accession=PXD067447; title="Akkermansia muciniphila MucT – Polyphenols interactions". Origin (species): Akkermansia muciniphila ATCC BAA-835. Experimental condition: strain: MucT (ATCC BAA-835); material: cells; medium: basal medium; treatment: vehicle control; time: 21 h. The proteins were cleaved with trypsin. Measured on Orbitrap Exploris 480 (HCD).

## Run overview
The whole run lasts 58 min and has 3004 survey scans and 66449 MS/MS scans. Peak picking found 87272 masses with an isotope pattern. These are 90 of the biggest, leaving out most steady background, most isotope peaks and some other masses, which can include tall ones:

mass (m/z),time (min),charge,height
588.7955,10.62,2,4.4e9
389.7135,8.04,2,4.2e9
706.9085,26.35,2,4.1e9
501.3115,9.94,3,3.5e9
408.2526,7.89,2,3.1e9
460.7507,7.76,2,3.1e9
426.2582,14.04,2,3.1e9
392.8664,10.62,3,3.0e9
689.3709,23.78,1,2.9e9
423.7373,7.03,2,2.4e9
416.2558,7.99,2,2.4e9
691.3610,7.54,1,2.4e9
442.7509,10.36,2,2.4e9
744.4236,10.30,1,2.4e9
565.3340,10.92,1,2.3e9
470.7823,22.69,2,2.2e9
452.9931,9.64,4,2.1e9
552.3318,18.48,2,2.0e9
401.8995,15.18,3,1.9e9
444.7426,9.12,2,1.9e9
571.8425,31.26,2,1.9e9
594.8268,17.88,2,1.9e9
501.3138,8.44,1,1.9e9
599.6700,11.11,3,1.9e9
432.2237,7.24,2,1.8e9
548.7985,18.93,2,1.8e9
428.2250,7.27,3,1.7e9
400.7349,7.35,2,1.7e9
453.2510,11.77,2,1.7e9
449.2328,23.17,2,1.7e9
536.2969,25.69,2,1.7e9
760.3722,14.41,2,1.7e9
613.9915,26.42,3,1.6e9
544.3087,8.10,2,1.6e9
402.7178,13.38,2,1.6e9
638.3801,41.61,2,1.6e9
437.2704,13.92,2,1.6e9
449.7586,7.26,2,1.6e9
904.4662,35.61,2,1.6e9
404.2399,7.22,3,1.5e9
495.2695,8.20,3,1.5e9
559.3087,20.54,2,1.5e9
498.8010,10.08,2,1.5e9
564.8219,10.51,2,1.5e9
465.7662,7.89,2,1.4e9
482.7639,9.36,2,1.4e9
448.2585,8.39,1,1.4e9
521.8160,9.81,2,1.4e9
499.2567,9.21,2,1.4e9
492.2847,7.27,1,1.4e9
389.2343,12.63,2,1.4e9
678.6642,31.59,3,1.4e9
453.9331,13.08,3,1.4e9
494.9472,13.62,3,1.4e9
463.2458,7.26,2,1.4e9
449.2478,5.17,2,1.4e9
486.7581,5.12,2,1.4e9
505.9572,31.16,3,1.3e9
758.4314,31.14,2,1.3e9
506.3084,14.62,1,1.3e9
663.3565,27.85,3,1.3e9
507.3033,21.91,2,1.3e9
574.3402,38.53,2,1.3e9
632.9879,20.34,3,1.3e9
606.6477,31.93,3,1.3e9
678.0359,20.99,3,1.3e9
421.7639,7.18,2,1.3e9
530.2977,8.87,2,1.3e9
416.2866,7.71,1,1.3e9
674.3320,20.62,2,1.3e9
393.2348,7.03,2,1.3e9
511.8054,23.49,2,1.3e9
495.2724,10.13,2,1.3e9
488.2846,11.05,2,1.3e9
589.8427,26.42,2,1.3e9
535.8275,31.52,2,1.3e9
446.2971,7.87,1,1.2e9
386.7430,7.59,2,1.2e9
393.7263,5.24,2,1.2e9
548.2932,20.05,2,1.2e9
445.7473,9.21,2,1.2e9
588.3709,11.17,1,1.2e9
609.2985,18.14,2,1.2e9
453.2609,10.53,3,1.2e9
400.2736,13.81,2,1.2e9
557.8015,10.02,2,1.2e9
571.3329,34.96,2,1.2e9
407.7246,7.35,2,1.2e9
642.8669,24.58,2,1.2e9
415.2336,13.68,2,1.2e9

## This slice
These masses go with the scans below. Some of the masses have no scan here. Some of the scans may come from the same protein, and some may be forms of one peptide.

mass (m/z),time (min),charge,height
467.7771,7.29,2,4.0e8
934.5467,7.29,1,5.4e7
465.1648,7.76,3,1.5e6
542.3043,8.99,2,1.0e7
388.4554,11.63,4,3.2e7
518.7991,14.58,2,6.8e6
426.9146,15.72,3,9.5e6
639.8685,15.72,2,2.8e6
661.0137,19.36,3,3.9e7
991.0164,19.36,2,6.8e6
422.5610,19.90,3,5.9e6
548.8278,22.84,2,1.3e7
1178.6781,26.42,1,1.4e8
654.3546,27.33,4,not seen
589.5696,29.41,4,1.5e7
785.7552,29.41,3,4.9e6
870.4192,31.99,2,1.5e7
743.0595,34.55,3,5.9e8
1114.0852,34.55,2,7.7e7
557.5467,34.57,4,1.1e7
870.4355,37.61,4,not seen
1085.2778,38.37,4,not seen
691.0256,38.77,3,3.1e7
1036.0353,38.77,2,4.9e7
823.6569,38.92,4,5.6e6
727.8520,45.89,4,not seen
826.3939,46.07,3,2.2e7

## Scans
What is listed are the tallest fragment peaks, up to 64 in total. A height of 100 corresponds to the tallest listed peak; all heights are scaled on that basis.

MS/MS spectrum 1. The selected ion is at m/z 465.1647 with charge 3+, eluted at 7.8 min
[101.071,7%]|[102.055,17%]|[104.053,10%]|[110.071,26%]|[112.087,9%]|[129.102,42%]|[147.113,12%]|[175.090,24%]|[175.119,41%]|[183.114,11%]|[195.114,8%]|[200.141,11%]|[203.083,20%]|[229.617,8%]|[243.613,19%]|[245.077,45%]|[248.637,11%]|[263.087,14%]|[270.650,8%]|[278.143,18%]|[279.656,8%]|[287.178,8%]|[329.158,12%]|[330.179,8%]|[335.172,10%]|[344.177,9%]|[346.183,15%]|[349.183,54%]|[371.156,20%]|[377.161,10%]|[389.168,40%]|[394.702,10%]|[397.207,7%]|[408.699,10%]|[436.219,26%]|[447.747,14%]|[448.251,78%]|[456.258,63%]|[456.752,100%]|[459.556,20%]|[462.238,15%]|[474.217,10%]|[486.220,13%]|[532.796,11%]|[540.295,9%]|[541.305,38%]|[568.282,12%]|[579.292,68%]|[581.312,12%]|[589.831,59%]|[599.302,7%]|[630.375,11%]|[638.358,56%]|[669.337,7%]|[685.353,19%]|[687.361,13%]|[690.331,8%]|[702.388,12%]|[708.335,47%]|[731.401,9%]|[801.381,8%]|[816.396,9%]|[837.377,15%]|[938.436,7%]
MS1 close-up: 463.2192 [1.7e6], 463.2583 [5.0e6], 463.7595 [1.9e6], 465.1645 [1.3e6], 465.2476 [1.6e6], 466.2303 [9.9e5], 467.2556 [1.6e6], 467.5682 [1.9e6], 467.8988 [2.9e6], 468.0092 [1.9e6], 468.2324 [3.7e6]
Ranking: not identified

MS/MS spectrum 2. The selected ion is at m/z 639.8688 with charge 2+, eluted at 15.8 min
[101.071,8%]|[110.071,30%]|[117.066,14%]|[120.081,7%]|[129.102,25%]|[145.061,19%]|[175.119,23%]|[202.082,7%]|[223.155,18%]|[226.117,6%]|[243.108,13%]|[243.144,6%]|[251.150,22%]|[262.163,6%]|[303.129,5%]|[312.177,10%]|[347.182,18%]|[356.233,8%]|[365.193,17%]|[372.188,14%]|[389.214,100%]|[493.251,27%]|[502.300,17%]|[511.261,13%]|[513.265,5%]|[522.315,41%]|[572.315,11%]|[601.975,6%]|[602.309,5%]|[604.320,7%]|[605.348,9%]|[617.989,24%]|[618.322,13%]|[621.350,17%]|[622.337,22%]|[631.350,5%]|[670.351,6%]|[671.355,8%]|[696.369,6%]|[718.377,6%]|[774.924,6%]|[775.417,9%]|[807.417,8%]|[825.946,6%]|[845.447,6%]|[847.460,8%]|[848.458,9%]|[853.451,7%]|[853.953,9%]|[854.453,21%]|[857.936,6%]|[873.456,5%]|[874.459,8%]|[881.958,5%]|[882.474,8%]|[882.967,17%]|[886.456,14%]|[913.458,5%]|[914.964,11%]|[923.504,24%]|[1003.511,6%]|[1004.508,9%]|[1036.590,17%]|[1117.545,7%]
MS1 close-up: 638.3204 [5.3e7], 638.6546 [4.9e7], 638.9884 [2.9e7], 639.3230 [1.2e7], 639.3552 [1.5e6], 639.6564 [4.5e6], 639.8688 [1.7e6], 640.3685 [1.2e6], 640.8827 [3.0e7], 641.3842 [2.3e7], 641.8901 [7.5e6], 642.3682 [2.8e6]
Ranking:
  NKLGAVIGDHVR, probability 90%
From: Transferase hexapeptide repeat containing protein (Amuc_0814, B2UQB2)
Peak annotations:
175.119 → y1
696.369 → y6
923.504 → y9
1036.590 → y10
243.144 → b2
356.233 → b3
389.214 → y7-18^2+
848.458 → y8-18
226.117 → b2-17
631.350 → precursor-17^2+
110.071 → H immonium
Probable co-eluting peptide: SGGTIRPGFEGGQM[Oxidation]PLHR (3+), giving b2 145.061, b3 202.082, b4 303.129, y2 312.177, y4 522.315, b6 572.315, b9 873.456

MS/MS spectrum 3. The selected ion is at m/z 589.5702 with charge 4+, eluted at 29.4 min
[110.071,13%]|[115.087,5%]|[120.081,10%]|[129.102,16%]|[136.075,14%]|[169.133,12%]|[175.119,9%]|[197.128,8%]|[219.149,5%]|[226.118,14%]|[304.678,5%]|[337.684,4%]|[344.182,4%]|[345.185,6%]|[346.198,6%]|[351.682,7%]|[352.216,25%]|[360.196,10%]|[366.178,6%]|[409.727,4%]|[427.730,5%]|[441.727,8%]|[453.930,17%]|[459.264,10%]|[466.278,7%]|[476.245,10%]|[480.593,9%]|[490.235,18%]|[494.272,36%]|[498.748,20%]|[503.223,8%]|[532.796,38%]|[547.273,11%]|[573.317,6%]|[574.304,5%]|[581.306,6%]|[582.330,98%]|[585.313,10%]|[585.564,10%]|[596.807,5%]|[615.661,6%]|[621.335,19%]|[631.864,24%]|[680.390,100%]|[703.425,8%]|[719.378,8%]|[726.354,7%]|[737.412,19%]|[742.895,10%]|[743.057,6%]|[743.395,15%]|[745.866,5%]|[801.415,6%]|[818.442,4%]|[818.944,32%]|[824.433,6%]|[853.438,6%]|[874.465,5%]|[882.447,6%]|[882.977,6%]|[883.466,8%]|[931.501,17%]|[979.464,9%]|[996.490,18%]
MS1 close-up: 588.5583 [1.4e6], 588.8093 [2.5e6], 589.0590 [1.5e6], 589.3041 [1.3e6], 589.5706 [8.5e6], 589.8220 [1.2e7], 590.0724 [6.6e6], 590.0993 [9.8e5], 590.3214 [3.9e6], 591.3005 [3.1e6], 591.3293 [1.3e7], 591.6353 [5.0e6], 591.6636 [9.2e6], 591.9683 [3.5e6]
Ranking:
  KDIHPQYNPVVFVDITTGRR, probability 99%
From: 50S ribosomal protein L31 (Amuc_1430, B2UKX9)
Peak annotations:
175.119 → y1
703.425 → y6
352.216 → y6^2+
818.442 → y7
409.727 → y7^2+
459.264 → y8^2+
532.796 → y9^2+
582.330 → y10^2+
631.864 → y11^2+
680.390 → y12^2+
453.930 → y12^3+
737.412 → y13^2+
818.944 → y14^2+
882.977 → y15^2+
931.501 → y16^2+
621.335 → y16^3+
743.057 → y19^3+
494.272 → b4
719.378 → b6
360.196 → b6^2+
882.447 → b7
441.727 → b7^2+
996.490 → b8
498.748 → b8^2+
547.273 → b9^2+
596.807 → b10^2+
883.466 → b15^2+
801.415 → y7-17
226.118 → b2-18
573.317 → b5-18
574.304 → b5-17
351.682 → b6-17^2+
979.464 → b8-17
490.235 → b8-17^2+
874.465 → b15-18^2+
466.278 → a4
585.313 → precursor-17^4+
169.133 → int(PV-28)
197.128 → int(PV)
366.178 → int(DIH)
503.223 → int(PQYN)
110.071 → H immonium
120.081 → F immonium
136.075 → Y immonium
585.564 → precursor-17^4+ M+1
743.395 → y19^3+ M+1

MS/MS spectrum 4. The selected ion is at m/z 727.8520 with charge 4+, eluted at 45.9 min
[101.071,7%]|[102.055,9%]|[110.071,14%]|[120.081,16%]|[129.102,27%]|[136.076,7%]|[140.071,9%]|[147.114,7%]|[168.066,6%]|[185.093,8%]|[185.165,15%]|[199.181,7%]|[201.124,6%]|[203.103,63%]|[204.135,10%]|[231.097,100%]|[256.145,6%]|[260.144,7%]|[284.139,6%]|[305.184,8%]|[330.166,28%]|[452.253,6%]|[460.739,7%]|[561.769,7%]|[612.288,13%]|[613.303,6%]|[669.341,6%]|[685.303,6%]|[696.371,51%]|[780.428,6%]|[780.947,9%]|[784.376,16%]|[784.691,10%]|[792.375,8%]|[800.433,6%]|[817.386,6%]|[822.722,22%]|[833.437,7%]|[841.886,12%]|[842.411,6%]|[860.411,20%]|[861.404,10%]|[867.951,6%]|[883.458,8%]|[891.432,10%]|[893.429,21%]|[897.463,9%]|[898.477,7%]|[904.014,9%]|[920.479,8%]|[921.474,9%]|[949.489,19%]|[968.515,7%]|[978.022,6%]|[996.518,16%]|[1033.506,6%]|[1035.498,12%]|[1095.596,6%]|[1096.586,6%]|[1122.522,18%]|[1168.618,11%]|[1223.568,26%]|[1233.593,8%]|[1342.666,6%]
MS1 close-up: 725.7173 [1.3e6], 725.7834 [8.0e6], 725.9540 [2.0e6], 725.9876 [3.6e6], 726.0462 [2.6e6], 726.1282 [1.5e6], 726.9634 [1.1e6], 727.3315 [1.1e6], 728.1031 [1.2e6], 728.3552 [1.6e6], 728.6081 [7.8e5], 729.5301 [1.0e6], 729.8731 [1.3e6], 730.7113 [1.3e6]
Ranking:
  TEVIDGVEHFVVSCGITSDSHPFFTGK, probability 99%
From: 50S ribosomal protein L31 (Amuc_1430, B2UKX9)
Peak annotations:
147.114 → y1
204.135 → y2
305.184 → y3
452.253 → y4
696.371 → y6
833.437 → y7
920.479 → y8
460.739 → y8^2+
1035.498 → y9
1122.522 → y10
561.769 → y10^2+
1223.568 → y11
612.288 → y11^2+
792.375 → y15^2+
841.886 → y16^2+
891.432 → y17^2+
1033.506 → y19^2+
784.376 → y22^3+
1233.593 → y23^2+
822.722 → y23^3+
860.411 → y24^3+
893.429 → y25^3+
231.097 → b2
330.166 → b3
129.102 → y1-18
203.103 → a2
102.055 → E immonium
110.071 → H immonium
120.081 → F immonium

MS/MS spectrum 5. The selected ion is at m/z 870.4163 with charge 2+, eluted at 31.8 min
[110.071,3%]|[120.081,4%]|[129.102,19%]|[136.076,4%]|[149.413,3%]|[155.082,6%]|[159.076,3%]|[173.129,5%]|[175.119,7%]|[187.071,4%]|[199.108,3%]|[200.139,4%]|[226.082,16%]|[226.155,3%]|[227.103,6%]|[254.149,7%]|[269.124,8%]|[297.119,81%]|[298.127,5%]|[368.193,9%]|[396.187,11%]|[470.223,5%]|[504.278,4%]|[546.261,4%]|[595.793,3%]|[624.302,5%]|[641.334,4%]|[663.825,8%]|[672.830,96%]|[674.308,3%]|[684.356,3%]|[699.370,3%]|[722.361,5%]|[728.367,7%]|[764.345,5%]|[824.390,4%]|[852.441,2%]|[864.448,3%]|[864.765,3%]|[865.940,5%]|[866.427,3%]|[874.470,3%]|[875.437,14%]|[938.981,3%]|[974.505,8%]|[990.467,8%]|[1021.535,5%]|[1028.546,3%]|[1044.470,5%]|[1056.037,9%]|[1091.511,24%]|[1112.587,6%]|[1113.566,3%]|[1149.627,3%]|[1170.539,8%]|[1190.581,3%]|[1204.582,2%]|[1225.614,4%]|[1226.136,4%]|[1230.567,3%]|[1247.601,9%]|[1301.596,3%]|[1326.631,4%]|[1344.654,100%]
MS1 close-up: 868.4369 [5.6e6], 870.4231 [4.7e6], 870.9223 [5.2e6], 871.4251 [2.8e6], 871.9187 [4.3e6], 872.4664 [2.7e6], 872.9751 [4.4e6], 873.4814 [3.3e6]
Ranking:
  LVPEAWGYGYATEGAR, probability 90%
From: GCN5-related N-acetyltransferase (Amuc_0373, B2UNA0)
Peak annotations:
175.119 → y1
824.390 → y8
1044.470 → y10
1230.567 → y11
1301.596 → y12
764.345 → y14^2+
136.076 → Y immonium

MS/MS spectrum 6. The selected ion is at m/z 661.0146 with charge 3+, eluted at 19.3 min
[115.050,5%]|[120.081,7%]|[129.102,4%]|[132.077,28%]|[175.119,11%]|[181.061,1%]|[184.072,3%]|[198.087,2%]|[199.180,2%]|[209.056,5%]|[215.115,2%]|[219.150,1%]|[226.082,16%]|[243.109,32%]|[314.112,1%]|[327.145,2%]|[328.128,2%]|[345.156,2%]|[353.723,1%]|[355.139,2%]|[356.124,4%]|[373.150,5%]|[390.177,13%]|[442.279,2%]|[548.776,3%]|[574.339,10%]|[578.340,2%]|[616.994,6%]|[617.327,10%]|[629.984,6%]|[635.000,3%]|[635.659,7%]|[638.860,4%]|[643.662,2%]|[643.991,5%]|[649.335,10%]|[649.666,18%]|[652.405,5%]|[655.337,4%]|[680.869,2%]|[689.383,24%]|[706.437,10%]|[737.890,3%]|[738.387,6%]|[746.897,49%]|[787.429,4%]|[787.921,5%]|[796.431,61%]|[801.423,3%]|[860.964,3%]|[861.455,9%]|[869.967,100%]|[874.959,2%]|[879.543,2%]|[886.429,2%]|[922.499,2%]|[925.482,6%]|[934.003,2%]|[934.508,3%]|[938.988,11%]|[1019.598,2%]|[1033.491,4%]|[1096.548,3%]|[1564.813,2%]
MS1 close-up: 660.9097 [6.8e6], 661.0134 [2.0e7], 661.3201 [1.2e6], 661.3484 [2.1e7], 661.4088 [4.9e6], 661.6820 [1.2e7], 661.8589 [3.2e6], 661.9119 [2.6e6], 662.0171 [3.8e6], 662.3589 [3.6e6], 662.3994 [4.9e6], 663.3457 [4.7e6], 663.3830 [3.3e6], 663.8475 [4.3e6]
Ranking:
  NQFVDTEGRIDKFQKR, probability 99%
From: 50S ribosomal protein L31 (Amuc_1430, B2UKX9)
Peak annotations:
175.119 → y1
578.340 → y4
706.437 → y5
353.723 → y5^2+
574.339 → y9^2+
638.860 → y10^2+
689.383 → y11^2+
746.897 → y12^2+
796.431 → y13^2+
869.967 → y14^2+
934.003 → y15^2+
243.109 → b2
390.177 → b3
680.869 → y11-17^2+
737.890 → y12-18^2+
738.387 → y12-17^2+
787.429 → y13-18^2+
787.921 → y13-17^2+
860.964 → y14-18^2+
861.455 → y14-17^2+
925.482 → y15-17^2+
226.082 → b2-17
373.150 → b3-17
215.115 → a2
655.337 → precursor-17^3+
120.081 → F immonium
934.508 → y15^2+ M+1

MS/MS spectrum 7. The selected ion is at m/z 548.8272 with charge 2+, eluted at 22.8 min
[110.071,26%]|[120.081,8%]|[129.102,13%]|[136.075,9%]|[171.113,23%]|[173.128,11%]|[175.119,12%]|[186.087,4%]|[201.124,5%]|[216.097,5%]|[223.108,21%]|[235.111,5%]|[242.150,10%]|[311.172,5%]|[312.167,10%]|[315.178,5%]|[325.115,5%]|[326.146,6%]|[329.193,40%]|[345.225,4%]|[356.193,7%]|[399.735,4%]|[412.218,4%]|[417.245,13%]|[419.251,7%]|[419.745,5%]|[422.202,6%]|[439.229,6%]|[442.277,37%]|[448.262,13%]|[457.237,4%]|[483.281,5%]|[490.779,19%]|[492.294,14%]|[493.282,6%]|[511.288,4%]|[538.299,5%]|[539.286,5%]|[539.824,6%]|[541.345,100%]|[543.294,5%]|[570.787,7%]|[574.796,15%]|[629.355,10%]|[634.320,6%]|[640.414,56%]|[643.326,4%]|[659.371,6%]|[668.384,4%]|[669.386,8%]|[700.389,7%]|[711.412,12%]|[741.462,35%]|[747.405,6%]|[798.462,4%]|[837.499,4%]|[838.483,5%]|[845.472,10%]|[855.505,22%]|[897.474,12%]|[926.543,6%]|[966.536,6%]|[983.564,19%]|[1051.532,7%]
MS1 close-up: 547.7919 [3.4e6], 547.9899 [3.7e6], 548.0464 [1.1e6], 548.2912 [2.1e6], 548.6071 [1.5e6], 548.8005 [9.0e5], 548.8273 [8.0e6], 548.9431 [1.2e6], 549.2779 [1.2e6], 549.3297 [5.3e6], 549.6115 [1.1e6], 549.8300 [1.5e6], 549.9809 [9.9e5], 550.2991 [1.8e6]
Ranking:
  LGANTVVLPGR, probability 99%
From: Transferase hexapeptide repeat containing protein (Amuc_0814, B2UQB2)
Peak annotations:
175.119 → y1
329.193 → y3
442.277 → y4
541.345 → y5
640.414 → y6
741.462 → y7
855.505 → y8
926.543 → y9
983.564 → y10
171.113 → b2
242.150 → b3
356.193 → b4
457.237 → b5
312.167 → y3-17
837.499 → y8-18
838.483 → y8-17
419.251 → y8-18^2+
419.745 → y8-17^2+
966.536 → y10-17
483.281 → y10-18^2+
439.229 → b5-18
538.299 → b6-18
539.286 → b6-17
539.824 → precursor-18^2+
173.128 → int(TV-28)
186.087 → int(AN)
201.124 → int(TV)
216.097 → int(NT)
Probable co-eluting peptide: NPFHPSTYAHFVAR (3+), giving y3 345.225, y4 492.294, y5 629.355, y6 700.389, y9 1051.532

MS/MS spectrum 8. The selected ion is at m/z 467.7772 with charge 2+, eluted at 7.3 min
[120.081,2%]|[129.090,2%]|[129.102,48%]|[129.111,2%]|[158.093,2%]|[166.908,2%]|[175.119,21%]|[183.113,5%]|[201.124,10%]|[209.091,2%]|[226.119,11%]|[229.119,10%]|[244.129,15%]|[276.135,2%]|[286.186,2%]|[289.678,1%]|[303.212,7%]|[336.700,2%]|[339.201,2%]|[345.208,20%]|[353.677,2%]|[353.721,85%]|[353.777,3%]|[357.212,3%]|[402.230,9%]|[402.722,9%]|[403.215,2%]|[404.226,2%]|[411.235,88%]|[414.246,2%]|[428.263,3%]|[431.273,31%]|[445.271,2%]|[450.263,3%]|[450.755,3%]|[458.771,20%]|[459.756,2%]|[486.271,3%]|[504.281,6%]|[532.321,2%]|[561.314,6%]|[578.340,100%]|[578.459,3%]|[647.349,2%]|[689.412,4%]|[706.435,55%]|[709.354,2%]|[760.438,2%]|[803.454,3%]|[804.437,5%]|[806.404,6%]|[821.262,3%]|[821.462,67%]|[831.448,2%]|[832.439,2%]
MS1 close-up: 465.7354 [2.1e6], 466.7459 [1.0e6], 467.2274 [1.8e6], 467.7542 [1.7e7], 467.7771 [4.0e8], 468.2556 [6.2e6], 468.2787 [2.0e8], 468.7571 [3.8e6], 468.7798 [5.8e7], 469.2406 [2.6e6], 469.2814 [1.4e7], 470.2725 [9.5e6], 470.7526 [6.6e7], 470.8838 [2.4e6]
Relative to scan 6, the neutral mass is about 1046.48 Da lighter. The peaks in common include scan 6's y1, y4, y5 and y5^2+.
Ranking:
  IDKFQKR, probability 99%
From: 50S ribosomal protein L31 (Amuc_1430, B2UKX9)
Peak annotations:
175.119 → y1
303.212 → y2
431.273 → y3
578.340 → y4
706.435 → y5
353.721 → y5^2+
821.462 → y6
411.235 → y6^2+
229.119 → b2
357.212 → b3
504.281 → b4
760.438 → b6
158.093 → y1-17
286.186 → y2-17
414.246 → y3-17
561.314 → y4-17
689.412 → y5-17
345.208 → y5-17^2+
803.454 → y6-18
804.437 → y6-17
402.230 → y6-18^2+
402.722 → y6-17^2+
339.201 → b3-18
486.271 → b4-18
244.129 → b4-17^2+
201.124 → a2
458.771 → precursor-18^2+
276.135 → int(FQ)
404.226 → int(KFQ)
532.321 → int(KFQK)
120.081 → F immonium

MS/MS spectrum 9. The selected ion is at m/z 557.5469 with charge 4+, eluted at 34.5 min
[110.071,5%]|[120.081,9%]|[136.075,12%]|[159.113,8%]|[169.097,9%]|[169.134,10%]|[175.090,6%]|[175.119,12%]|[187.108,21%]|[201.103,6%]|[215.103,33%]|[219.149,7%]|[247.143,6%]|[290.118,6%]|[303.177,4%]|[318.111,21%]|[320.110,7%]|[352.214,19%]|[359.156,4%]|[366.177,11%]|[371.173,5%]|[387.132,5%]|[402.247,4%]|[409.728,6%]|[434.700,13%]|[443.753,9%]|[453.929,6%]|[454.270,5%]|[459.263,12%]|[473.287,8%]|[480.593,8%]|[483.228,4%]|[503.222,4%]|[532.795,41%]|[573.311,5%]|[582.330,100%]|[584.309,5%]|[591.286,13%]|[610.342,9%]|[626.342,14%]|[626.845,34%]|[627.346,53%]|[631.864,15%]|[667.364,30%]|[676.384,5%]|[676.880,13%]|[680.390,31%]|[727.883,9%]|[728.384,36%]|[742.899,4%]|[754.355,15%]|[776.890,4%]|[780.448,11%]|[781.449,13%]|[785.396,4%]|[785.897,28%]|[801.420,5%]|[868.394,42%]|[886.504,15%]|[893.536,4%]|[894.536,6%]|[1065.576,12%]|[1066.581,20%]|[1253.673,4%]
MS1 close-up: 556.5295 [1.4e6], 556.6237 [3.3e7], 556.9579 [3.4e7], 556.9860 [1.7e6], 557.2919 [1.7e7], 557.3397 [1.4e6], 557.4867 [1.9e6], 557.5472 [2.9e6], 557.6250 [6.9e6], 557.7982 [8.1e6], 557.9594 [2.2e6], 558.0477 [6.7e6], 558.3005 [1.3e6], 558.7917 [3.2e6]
Relative to scan 3, this peptide measures about 128.09 Da lighter. The peaks in common include that scan's y6^2+, y7^2+, y8^2+, y9^2+, y10^2+, y11^2+, y12^2+ and y12^3+. Shifted by that mass, divided by the ion's charge: that scan's b4 to 366.177 (b3 here), b6 to 591.286 (b5 here), b7 to 754.355 (b6 here), b8 to 868.394 (b7 here), b8^2+ to 434.700 (b7^2+ here).
Ranking:
  DIHPQYNPVVFVDITTGRR, probability 99%
From: 50S ribosomal protein L31 (Amuc_1430, B2UKX9)
Peak annotations:
175.119 → y1
352.214 → y6^2+
409.728 → y7^2+
459.263 → y8^2+
532.795 → y9^2+
582.330 → y10^2+
631.864 → y11^2+
680.390 → y12^2+
453.929 → y12^3+
366.177 → b3
591.286 → b5
754.355 → b6
868.394 → b7
434.700 → b7^2+
483.228 → b8^2+
573.311 → y5-17
801.420 → y7-17
219.149 → int(VF-28)
247.143 → int(VF)
503.222 → int(PQYN)
110.071 → H immonium
120.081 → F immonium
136.075 → Y immonium
Probable co-eluting peptide: VDCVSVGDLLGHAVQR (3+), giving b2 215.103, y2 303.177, b3 318.111, y3 402.247, y5 610.342, y6 667.364, y7 780.448, y8 893.536, y10 1065.576

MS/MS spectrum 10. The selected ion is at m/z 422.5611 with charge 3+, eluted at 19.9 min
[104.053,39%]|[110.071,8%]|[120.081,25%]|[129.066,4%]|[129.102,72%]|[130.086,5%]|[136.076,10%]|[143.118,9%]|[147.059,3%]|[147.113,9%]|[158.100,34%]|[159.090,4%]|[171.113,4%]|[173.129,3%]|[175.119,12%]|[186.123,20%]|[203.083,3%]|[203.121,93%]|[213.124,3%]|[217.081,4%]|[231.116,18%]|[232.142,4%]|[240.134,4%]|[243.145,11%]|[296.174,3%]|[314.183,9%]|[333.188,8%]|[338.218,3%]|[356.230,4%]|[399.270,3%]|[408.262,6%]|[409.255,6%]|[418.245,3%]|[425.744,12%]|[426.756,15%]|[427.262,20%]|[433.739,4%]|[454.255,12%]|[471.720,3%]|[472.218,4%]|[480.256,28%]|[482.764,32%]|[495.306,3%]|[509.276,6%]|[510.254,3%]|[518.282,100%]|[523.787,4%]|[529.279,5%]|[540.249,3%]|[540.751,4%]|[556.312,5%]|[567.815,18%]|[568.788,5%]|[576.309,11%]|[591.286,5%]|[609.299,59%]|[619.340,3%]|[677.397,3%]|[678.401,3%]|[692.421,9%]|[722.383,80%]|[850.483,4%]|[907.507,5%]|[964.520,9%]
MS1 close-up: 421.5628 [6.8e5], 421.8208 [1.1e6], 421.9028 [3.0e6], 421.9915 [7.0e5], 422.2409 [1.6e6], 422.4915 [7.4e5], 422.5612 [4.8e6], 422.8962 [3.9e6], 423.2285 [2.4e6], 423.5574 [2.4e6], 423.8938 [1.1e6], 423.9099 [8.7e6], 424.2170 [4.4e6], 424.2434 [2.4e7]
Ranking:
  MVAGGKLEFTGR, probability 99%
From: Transferase hexapeptide repeat containing protein (Amuc_0814, B2UQB2)
Peak annotations:
175.119 → y1
232.142 → y2
333.188 → y3
480.256 → y4
609.299 → y5
722.383 → y6
850.483 → y7
425.744 → y7^2+
907.507 → y8
454.255 → y8^2+
964.520 → y9
482.764 → y9^2+
518.282 → y10^2+
567.815 → y11^2+
231.116 → b2
591.286 → y5-18
509.276 → y10-18^2+
203.121 → a2
129.066 → int(AG)
143.118 → int(VA-28)
171.113 → int(VA)
186.123 → int(GK)
243.145 → int(GGK)
314.183 → int(AGGK)
356.230 → int(GGKL)
104.053 → M immonium
120.081 → F immonium

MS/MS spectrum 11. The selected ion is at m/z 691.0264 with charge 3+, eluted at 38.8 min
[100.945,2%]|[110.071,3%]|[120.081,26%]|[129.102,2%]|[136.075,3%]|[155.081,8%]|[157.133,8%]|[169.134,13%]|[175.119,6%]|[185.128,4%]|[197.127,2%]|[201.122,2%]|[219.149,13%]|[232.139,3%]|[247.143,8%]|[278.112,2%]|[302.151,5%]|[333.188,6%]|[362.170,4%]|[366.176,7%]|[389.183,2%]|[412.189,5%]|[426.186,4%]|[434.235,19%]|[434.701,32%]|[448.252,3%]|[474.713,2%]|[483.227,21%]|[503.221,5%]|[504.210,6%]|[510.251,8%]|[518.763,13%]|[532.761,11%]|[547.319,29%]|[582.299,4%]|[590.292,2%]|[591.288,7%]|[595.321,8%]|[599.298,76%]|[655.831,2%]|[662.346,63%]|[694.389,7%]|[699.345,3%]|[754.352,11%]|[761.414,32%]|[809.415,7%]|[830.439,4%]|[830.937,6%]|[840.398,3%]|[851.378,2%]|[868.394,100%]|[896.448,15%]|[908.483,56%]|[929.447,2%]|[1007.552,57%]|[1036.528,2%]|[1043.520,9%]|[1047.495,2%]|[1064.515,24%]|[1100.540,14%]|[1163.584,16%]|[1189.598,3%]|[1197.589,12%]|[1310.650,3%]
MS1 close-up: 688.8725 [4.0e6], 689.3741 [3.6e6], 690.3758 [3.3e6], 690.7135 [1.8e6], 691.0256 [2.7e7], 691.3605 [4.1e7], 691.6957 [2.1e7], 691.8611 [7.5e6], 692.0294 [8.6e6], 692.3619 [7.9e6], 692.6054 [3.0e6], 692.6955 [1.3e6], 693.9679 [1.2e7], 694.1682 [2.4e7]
Relative to scan 9, the neutral mass is about 156.10 Da lighter. The peaks in common include scan 9's b3, b5, b6, b7, b7^2+, b8^2+ and y1.
Ranking:
  DIHPQYNPVVFVDITTGR, probability 99%
From: 50S ribosomal protein L31 (Amuc_1430, B2UKX9)
Peak annotations:
175.119 → y1
232.139 → y2
333.188 → y3
434.235 → y4
547.319 → y5
662.346 → y6
761.414 → y7
908.483 → y8
1007.552 → y9
366.176 → b3
591.288 → b5
754.352 → b6
868.394 → b7
434.701 → b7^2+
483.227 → b8^2+
1064.515 → b9
532.761 → b9^2+
1163.584 → b10
582.299 → b10^2+
1310.650 → b11
655.831 → b11^2+
426.186 → b7-17^2+
474.713 → b8-17^2+
1047.495 → b9-17
201.122 → a2
840.398 → a7
169.134 → int(PV-28)
197.127 → int(PV)
219.149 → int(VF-28)
247.143 → int(VF)
278.112 → int(YN)
362.170 → int(FVD)
389.183 → int(PQY)
699.345 → int(PQYNPV)
110.071 → H immonium
120.081 → F immonium
136.075 → Y immonium

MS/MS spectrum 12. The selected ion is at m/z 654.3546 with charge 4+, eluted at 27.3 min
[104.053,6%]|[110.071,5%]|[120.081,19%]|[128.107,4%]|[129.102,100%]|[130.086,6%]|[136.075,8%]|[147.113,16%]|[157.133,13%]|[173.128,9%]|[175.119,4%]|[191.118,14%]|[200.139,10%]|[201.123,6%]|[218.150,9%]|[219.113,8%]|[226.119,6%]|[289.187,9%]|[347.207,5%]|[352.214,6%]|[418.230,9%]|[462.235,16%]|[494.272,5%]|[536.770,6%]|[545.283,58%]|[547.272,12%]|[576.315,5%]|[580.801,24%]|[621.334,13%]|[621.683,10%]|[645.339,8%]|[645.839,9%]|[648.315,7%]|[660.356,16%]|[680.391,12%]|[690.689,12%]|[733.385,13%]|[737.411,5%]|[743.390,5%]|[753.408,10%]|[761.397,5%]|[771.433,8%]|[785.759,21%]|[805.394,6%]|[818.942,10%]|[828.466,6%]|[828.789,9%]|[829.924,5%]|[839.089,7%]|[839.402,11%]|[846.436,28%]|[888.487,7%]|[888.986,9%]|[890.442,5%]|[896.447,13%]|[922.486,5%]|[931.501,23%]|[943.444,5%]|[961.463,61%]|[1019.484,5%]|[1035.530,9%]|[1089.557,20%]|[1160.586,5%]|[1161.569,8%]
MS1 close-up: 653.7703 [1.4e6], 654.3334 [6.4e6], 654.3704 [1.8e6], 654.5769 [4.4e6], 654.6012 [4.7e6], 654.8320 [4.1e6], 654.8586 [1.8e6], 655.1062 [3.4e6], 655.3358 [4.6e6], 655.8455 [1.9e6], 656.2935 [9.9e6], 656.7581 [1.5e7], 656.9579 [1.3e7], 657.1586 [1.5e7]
Compared with scan 3, this peptide measures about 259.14 Da heavier. Shared peaks include scan 3's y1, y6^2+, y12^2+, y13^2+, y14^2+, y16^2+ and y16^3+. Moved by the same mass: that scan's b4 to 753.408 (b6 here).
Ranking:
  MKKDIHPQYNPVVFVDITTGRR, probability 90%
From: 50S ribosomal protein L31 (Amuc_1430, B2UKX9)
Peak annotations:
175.119 → y1
352.214 → y6^2+
680.391 → y12^2+
737.411 → y13^2+
818.942 → y14^2+
931.501 → y16^2+
621.334 → y16^3+
785.759 → y20^3+
828.466 → y21^3+
130.086 → b3^3+
753.408 → b6
922.486 → y16-18^2+
104.053 → M immonium
110.071 → H immonium
120.081 → F immonium
136.075 → Y immonium
Probable co-eluting peptide: FAKDWLEEAAK (2+), giving y1 147.113, y2 218.150, b2 219.113, y3 289.187, b3 347.207, y4 418.230, b4 462.235, y5 547.272, b5 648.315, y6 660.356, b6 761.397, y7 846.436, b7 890.442, y8 961.463, b8 1019.484, y9 1089.557

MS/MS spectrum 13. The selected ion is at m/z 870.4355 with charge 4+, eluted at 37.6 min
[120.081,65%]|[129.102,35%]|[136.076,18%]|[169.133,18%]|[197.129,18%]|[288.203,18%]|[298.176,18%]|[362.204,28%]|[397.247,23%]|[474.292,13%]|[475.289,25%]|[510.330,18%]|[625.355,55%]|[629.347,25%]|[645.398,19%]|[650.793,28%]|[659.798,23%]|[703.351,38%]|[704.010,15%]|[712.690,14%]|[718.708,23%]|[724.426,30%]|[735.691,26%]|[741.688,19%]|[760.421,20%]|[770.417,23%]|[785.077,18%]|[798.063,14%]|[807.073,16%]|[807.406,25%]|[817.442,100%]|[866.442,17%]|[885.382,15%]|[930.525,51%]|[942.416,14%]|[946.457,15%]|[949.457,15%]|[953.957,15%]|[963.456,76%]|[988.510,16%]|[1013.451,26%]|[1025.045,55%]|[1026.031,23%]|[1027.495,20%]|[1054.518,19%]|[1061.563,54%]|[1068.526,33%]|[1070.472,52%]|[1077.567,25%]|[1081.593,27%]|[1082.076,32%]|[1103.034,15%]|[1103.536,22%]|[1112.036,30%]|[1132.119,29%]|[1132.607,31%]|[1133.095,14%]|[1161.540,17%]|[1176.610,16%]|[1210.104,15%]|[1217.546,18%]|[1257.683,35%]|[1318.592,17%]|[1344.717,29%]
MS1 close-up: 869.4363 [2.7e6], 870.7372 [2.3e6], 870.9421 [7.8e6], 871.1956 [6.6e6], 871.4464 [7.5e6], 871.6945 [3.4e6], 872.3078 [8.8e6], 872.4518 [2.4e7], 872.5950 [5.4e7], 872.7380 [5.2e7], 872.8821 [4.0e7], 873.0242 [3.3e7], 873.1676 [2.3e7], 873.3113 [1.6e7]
Ranking: unknown
Several fragments fit a peptide of similar m/z: YFRDAMTGAGFTIGGKDHPISPVMLGDAVLSQK (4+), giving y3 362.204, y4 475.289, y6 645.398, y7 760.421, y8 817.442, y9 930.525, b8 942.416, b9 1013.451, y10 1061.563, b10 1070.472, b11 1217.546, y12 1257.683, b12 1318.592, y13 1344.717

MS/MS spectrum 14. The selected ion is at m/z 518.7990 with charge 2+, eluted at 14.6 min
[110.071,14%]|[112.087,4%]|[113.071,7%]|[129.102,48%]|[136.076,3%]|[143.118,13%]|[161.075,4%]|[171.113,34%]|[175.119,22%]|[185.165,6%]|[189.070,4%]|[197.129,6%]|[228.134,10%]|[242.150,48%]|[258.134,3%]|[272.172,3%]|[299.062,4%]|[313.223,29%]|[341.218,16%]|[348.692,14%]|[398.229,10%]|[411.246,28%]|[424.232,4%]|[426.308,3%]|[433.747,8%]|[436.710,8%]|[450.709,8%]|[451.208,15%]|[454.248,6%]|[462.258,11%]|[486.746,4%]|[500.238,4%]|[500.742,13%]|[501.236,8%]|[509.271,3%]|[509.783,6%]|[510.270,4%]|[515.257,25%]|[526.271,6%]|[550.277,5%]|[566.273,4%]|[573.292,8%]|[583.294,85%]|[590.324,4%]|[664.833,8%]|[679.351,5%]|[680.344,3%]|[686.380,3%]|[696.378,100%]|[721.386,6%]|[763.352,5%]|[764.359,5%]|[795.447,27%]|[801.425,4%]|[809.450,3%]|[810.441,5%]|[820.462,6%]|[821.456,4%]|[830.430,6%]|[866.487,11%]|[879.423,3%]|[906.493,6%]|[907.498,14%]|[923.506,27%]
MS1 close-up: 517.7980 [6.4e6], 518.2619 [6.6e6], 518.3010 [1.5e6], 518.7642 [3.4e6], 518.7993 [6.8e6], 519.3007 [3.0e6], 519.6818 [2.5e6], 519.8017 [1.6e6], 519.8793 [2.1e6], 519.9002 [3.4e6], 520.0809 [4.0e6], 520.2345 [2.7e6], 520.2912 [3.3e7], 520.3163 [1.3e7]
Relative to scan 2, the neutral mass is about 242.14 Da lighter. Shared peaks include that scan's y1, y6 and y9.
Ranking:
  LGAVIGDHVR, probability 99%
From: Transferase hexapeptide repeat containing protein (Amuc_0814, B2UQB2)
Peak annotations:
175.119 → y1
411.246 → y3
526.271 → y4
583.294 → y5
696.378 → y6
348.692 → y6^2+
795.447 → y7
398.229 → y7^2+
866.487 → y8
433.747 → y8^2+
923.506 → y9
462.258 → y9^2+
171.113 → b2
242.150 → b3
341.218 → b4
566.273 → y5-17
679.351 → y6-17
143.118 → a2
313.223 → a4
228.134 → int(GAV)
110.071 → H immonium
112.087 → R-17 immonium

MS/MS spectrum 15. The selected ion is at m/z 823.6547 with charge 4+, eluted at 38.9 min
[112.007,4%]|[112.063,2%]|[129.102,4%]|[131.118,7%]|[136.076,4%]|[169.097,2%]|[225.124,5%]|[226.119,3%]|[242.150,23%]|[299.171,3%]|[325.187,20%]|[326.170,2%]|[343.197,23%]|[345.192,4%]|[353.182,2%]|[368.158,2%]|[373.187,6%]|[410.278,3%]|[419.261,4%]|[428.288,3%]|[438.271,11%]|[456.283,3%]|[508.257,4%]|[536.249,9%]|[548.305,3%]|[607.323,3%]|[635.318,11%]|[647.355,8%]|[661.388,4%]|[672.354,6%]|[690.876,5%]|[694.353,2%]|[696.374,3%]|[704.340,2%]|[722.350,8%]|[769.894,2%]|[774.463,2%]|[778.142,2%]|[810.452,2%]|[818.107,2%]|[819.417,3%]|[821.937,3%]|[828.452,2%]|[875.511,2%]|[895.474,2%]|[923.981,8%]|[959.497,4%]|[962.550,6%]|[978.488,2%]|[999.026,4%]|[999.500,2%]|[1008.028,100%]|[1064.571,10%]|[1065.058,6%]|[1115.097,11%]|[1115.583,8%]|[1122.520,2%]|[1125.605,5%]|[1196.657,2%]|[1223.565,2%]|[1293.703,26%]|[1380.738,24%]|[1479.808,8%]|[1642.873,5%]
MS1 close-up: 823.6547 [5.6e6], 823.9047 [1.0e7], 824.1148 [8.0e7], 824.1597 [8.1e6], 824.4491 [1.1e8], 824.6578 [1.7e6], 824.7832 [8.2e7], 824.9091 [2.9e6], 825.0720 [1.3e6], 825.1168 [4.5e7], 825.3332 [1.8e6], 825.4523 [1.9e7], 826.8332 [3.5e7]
Ranking:
  SPKTEVIDGVEHFVVSC[Propionamide]GITSDSHPFFTGK, probability 35%
From: 50S ribosomal protein L31 (Amuc_1430, B2UKX9), if the peptide is right
Peak annotations:
696.374 → y6
1122.520 → y10
1223.565 → y11
769.894 → b14^2+
819.417 → b15^2+
978.488 → b18^2+
129.102 → y1-18

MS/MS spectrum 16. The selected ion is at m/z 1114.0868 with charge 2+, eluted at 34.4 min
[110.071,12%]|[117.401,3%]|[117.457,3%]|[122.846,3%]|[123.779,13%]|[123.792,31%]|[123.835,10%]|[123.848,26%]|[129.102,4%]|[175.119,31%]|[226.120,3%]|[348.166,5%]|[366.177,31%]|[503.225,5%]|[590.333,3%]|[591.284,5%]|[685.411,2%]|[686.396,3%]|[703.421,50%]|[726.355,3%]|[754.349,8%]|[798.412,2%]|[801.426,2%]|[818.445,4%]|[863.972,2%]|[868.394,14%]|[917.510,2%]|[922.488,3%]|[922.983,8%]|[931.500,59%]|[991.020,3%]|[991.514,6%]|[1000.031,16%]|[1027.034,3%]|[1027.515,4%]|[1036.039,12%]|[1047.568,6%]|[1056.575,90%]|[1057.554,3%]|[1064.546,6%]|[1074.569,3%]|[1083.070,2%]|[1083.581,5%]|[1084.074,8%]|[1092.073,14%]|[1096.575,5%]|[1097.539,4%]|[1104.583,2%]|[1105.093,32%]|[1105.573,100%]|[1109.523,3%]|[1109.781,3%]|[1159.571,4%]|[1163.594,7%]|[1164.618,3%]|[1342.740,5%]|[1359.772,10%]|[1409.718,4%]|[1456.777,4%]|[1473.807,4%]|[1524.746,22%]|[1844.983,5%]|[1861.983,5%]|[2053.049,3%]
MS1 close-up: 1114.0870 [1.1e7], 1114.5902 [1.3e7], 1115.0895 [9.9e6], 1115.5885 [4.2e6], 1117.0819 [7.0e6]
Same neutral mass as scan 9, at another charge and at about the same time. Shared peaks include scan 9's b3, b5, b6, b7 and y1.
Ranking:
  DIHPQYNPVVFVDITTGRR, probability 99%
From: 50S ribosomal protein L31 (Amuc_1430, B2UKX9)
Peak annotations:
175.119 → y1
590.333 → y5
703.421 → y6
818.445 → y7
917.510 → y8
1359.772 → y12
1473.807 → y13
1861.983 → y16
931.500 → y16^2+
1000.031 → y17^2+
1056.575 → y18^2+
366.177 → b3
591.284 → b5
754.349 → b6
868.394 → b7
1163.594 → b10
1409.718 → b12
1524.746 → b13
2053.049 → b18
1027.034 → b18^2+
685.411 → y6-18
686.396 → y6-17
801.426 → y7-17
1047.568 → y9-17
1342.740 → y12-17
1456.777 → y13-17
1844.983 → y16-17
922.488 → y16-18^2+
922.983 → y16-17^2+
991.020 → y17-18^2+
991.514 → y17-17^2+
348.166 → b3-18
726.355 → a6
1105.093 → precursor-18^2+
1105.573 → precursor-17^2+
226.120 → int(PQ)
503.225 → int(PQYN)
110.071 → H immonium

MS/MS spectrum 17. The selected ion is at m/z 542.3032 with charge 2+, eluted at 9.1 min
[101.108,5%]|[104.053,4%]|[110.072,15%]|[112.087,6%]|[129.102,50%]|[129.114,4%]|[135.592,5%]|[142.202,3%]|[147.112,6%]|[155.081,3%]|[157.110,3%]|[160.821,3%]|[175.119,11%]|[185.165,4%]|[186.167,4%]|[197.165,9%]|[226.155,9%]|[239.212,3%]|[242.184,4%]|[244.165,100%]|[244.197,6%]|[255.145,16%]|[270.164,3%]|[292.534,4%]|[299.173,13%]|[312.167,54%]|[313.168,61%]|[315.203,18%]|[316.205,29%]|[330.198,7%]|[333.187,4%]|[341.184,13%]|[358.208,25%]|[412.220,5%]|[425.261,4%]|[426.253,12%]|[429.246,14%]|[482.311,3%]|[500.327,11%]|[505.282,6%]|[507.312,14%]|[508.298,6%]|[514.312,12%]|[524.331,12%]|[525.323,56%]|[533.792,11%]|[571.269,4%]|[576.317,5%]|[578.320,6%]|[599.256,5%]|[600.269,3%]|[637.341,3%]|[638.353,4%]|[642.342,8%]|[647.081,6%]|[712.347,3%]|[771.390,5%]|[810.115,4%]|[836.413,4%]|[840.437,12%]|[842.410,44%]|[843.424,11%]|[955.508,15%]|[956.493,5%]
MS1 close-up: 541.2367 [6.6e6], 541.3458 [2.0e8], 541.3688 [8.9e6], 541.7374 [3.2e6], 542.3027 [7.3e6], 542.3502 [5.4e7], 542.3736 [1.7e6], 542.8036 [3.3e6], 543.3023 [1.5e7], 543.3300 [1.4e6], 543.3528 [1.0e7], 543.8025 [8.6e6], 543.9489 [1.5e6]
Ranking:
  KIAEFNHPK, probability 95%
From: GCN5-related N-acetyltransferase (Amuc_0373, B2UNA0)
Peak annotations:
147.112 → y1
244.165 → y2
642.342 → y5
771.390 → y6
842.410 → y7
955.508 → y8
242.184 → b2
840.437 → b7
129.102 → y1-18
226.155 → y2-18
101.108 → a1
533.792 → precursor-17^2+
110.072 → H immonium

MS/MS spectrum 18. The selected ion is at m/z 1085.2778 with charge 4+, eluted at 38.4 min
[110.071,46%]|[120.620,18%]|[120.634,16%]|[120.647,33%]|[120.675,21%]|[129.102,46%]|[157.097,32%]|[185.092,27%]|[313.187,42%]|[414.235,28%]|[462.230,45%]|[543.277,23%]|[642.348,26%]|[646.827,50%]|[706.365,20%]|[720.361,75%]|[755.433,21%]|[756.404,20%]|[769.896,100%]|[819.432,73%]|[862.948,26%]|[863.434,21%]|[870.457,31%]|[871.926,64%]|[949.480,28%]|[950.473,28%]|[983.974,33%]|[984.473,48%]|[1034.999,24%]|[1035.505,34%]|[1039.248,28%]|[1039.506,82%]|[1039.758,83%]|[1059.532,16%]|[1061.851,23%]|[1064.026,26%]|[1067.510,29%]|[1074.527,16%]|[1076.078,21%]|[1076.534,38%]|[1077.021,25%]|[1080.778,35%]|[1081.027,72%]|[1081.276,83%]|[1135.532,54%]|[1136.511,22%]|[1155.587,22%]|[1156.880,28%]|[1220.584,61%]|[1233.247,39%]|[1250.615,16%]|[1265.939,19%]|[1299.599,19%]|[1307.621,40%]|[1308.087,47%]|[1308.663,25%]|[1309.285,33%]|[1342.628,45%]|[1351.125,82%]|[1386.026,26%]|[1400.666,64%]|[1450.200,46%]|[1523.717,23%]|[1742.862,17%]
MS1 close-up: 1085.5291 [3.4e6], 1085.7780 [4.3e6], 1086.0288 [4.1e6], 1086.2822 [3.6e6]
Ranking:
  SPKTEVIDGVEHFVVSC[Propionamide]GITSDSHPFFTGKNQFVDTEGR, probability 90%
From: 50S ribosomal protein L31 (Amuc_1430, B2UKX9)
Peak annotations:
462.230 → y4
1250.615 → y11
1742.862 → y15
871.926 → y15^2+
983.974 → y17^2+
1135.532 → y20^2+
1220.584 → y22^2+
1307.621 → y23^2+
1351.125 → y24^2+
1400.666 → y25^2+
1450.200 → y26^2+
1523.717 → y27^2+
1061.851 → y28^3+
1156.880 → y31^3+
1265.939 → y34^3+
1342.628 → y36^3+
1039.248 → y37^4+
185.092 → b2
313.187 → b3
157.097 → b3^2+
414.235 → b4
543.277 → b5
642.348 → b6
755.433 → b7
870.457 → b8
1155.587 → b11
646.827 → b12^2+
720.361 → b13^2+
769.896 → b14^2+
819.432 → b15^2+
862.948 → b16^2+
1076.534 → b20-18^2+
1077.021 → b20-17^2+
1080.778 → precursor-18^4+
1081.027 → precursor-17^4+
110.071 → H immonium
984.473 → y17^2+ M+1
1039.506 → y37^4+ M+1
1039.758 → y37^4+ M+2
1081.276 → precursor-17^4+ M+1

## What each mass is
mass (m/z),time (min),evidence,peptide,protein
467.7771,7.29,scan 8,IDKFQKR,50S ribosomal protein L31 (B2UKX9)
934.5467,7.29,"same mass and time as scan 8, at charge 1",IDKFQKR,50S ribosomal protein L31 (B2UKX9)
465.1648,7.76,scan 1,not assigned,-
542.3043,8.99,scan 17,KIAEFNHPK,GCN5-related N-acetyltransferase (B2UNA0)
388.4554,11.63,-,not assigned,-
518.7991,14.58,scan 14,LGAVIGDHVR,Transferase hexapeptide repeat containing protein (B2UQB2)
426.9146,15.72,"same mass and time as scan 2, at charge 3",NKLGAVIGDHVR,Transferase hexapeptide repeat containing protein (B2UQB2)
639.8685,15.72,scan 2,NKLGAVIGDHVR,Transferase hexapeptide repeat containing protein (B2UQB2)
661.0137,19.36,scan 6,NQFVDTEGRIDKFQKR,50S ribosomal protein L31 (B2UKX9)
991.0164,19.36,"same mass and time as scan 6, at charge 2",NQFVDTEGRIDKFQKR,50S ribosomal protein L31 (B2UKX9)
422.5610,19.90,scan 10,MVAGGKLEFTGR,Transferase hexapeptide repeat containing protein (B2UQB2)
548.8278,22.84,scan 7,LGANTVVLPGR,Transferase hexapeptide repeat containing protein (B2UQB2)
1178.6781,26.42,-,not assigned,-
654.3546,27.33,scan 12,MKKDIHPQYNPVVFVDITTGRR,50S ribosomal protein L31 (B2UKX9)
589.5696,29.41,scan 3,KDIHPQYNPVVFVDITTGRR,50S ribosomal protein L31 (B2UKX9)
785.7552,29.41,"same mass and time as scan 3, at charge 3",KDIHPQYNPVVFVDITTGRR,50S ribosomal protein L31 (B2UKX9)
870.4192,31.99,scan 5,LVPEAWGYGYATEGAR,GCN5-related N-acetyltransferase (B2UNA0)
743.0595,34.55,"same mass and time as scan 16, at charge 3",DIHPQYNPVVFVDITTGRR,50S ribosomal protein L31 (B2UKX9)
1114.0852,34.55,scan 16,DIHPQYNPVVFVDITTGRR,50S ribosomal protein L31 (B2UKX9)
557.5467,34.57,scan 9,DIHPQYNPVVFVDITTGRR,50S ribosomal protein L31 (B2UKX9)
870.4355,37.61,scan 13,not assigned,-
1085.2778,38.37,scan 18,SPKTEVIDGVEHFVVSC[Propionamide]GITSDSHPFFTGKNQFVDTEGR,50S ribosomal protein L31 (B2UKX9)
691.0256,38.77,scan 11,DIHPQYNPVVFVDITTGR,50S ribosomal protein L31 (B2UKX9)
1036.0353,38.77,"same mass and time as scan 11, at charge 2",DIHPQYNPVVFVDITTGR,50S ribosomal protein L31 (B2UKX9)
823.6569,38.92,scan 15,SPKTEVIDGVEHFVVSC[Propionamide]GITSDSHPFFTGK (only a guess),"50S ribosomal protein L31 (B2UKX9), if the peptide is right"
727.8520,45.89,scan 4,TEVIDGVEHFVVSCGITSDSHPFFTGK,50S ribosomal protein L31 (B2UKX9)
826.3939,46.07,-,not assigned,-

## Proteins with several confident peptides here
- Scans 2, 7, 10 and 14: 4 peptides of Transferase hexapeptide repeat containing protein (Amuc_0814, B2UQB2). These scans cover residues 218-252 of its 269 residues.
- Scans 3, 4, 6, 8, 9, 11, 12, 16 and 18: 8 peptides of 50S ribosomal protein L31 (Amuc_1430, B2UKX9). These scans cover residues 19-40 and 49-94 of its 109 residues. Scan 15 may belong here too.
- Scans 5 and 17: 2 peptides of GCN5-related N-acetyltransferase (Amuc_0373, B2UNA0). These scans cover residues 103-118 and 155-163 of its 187 residues.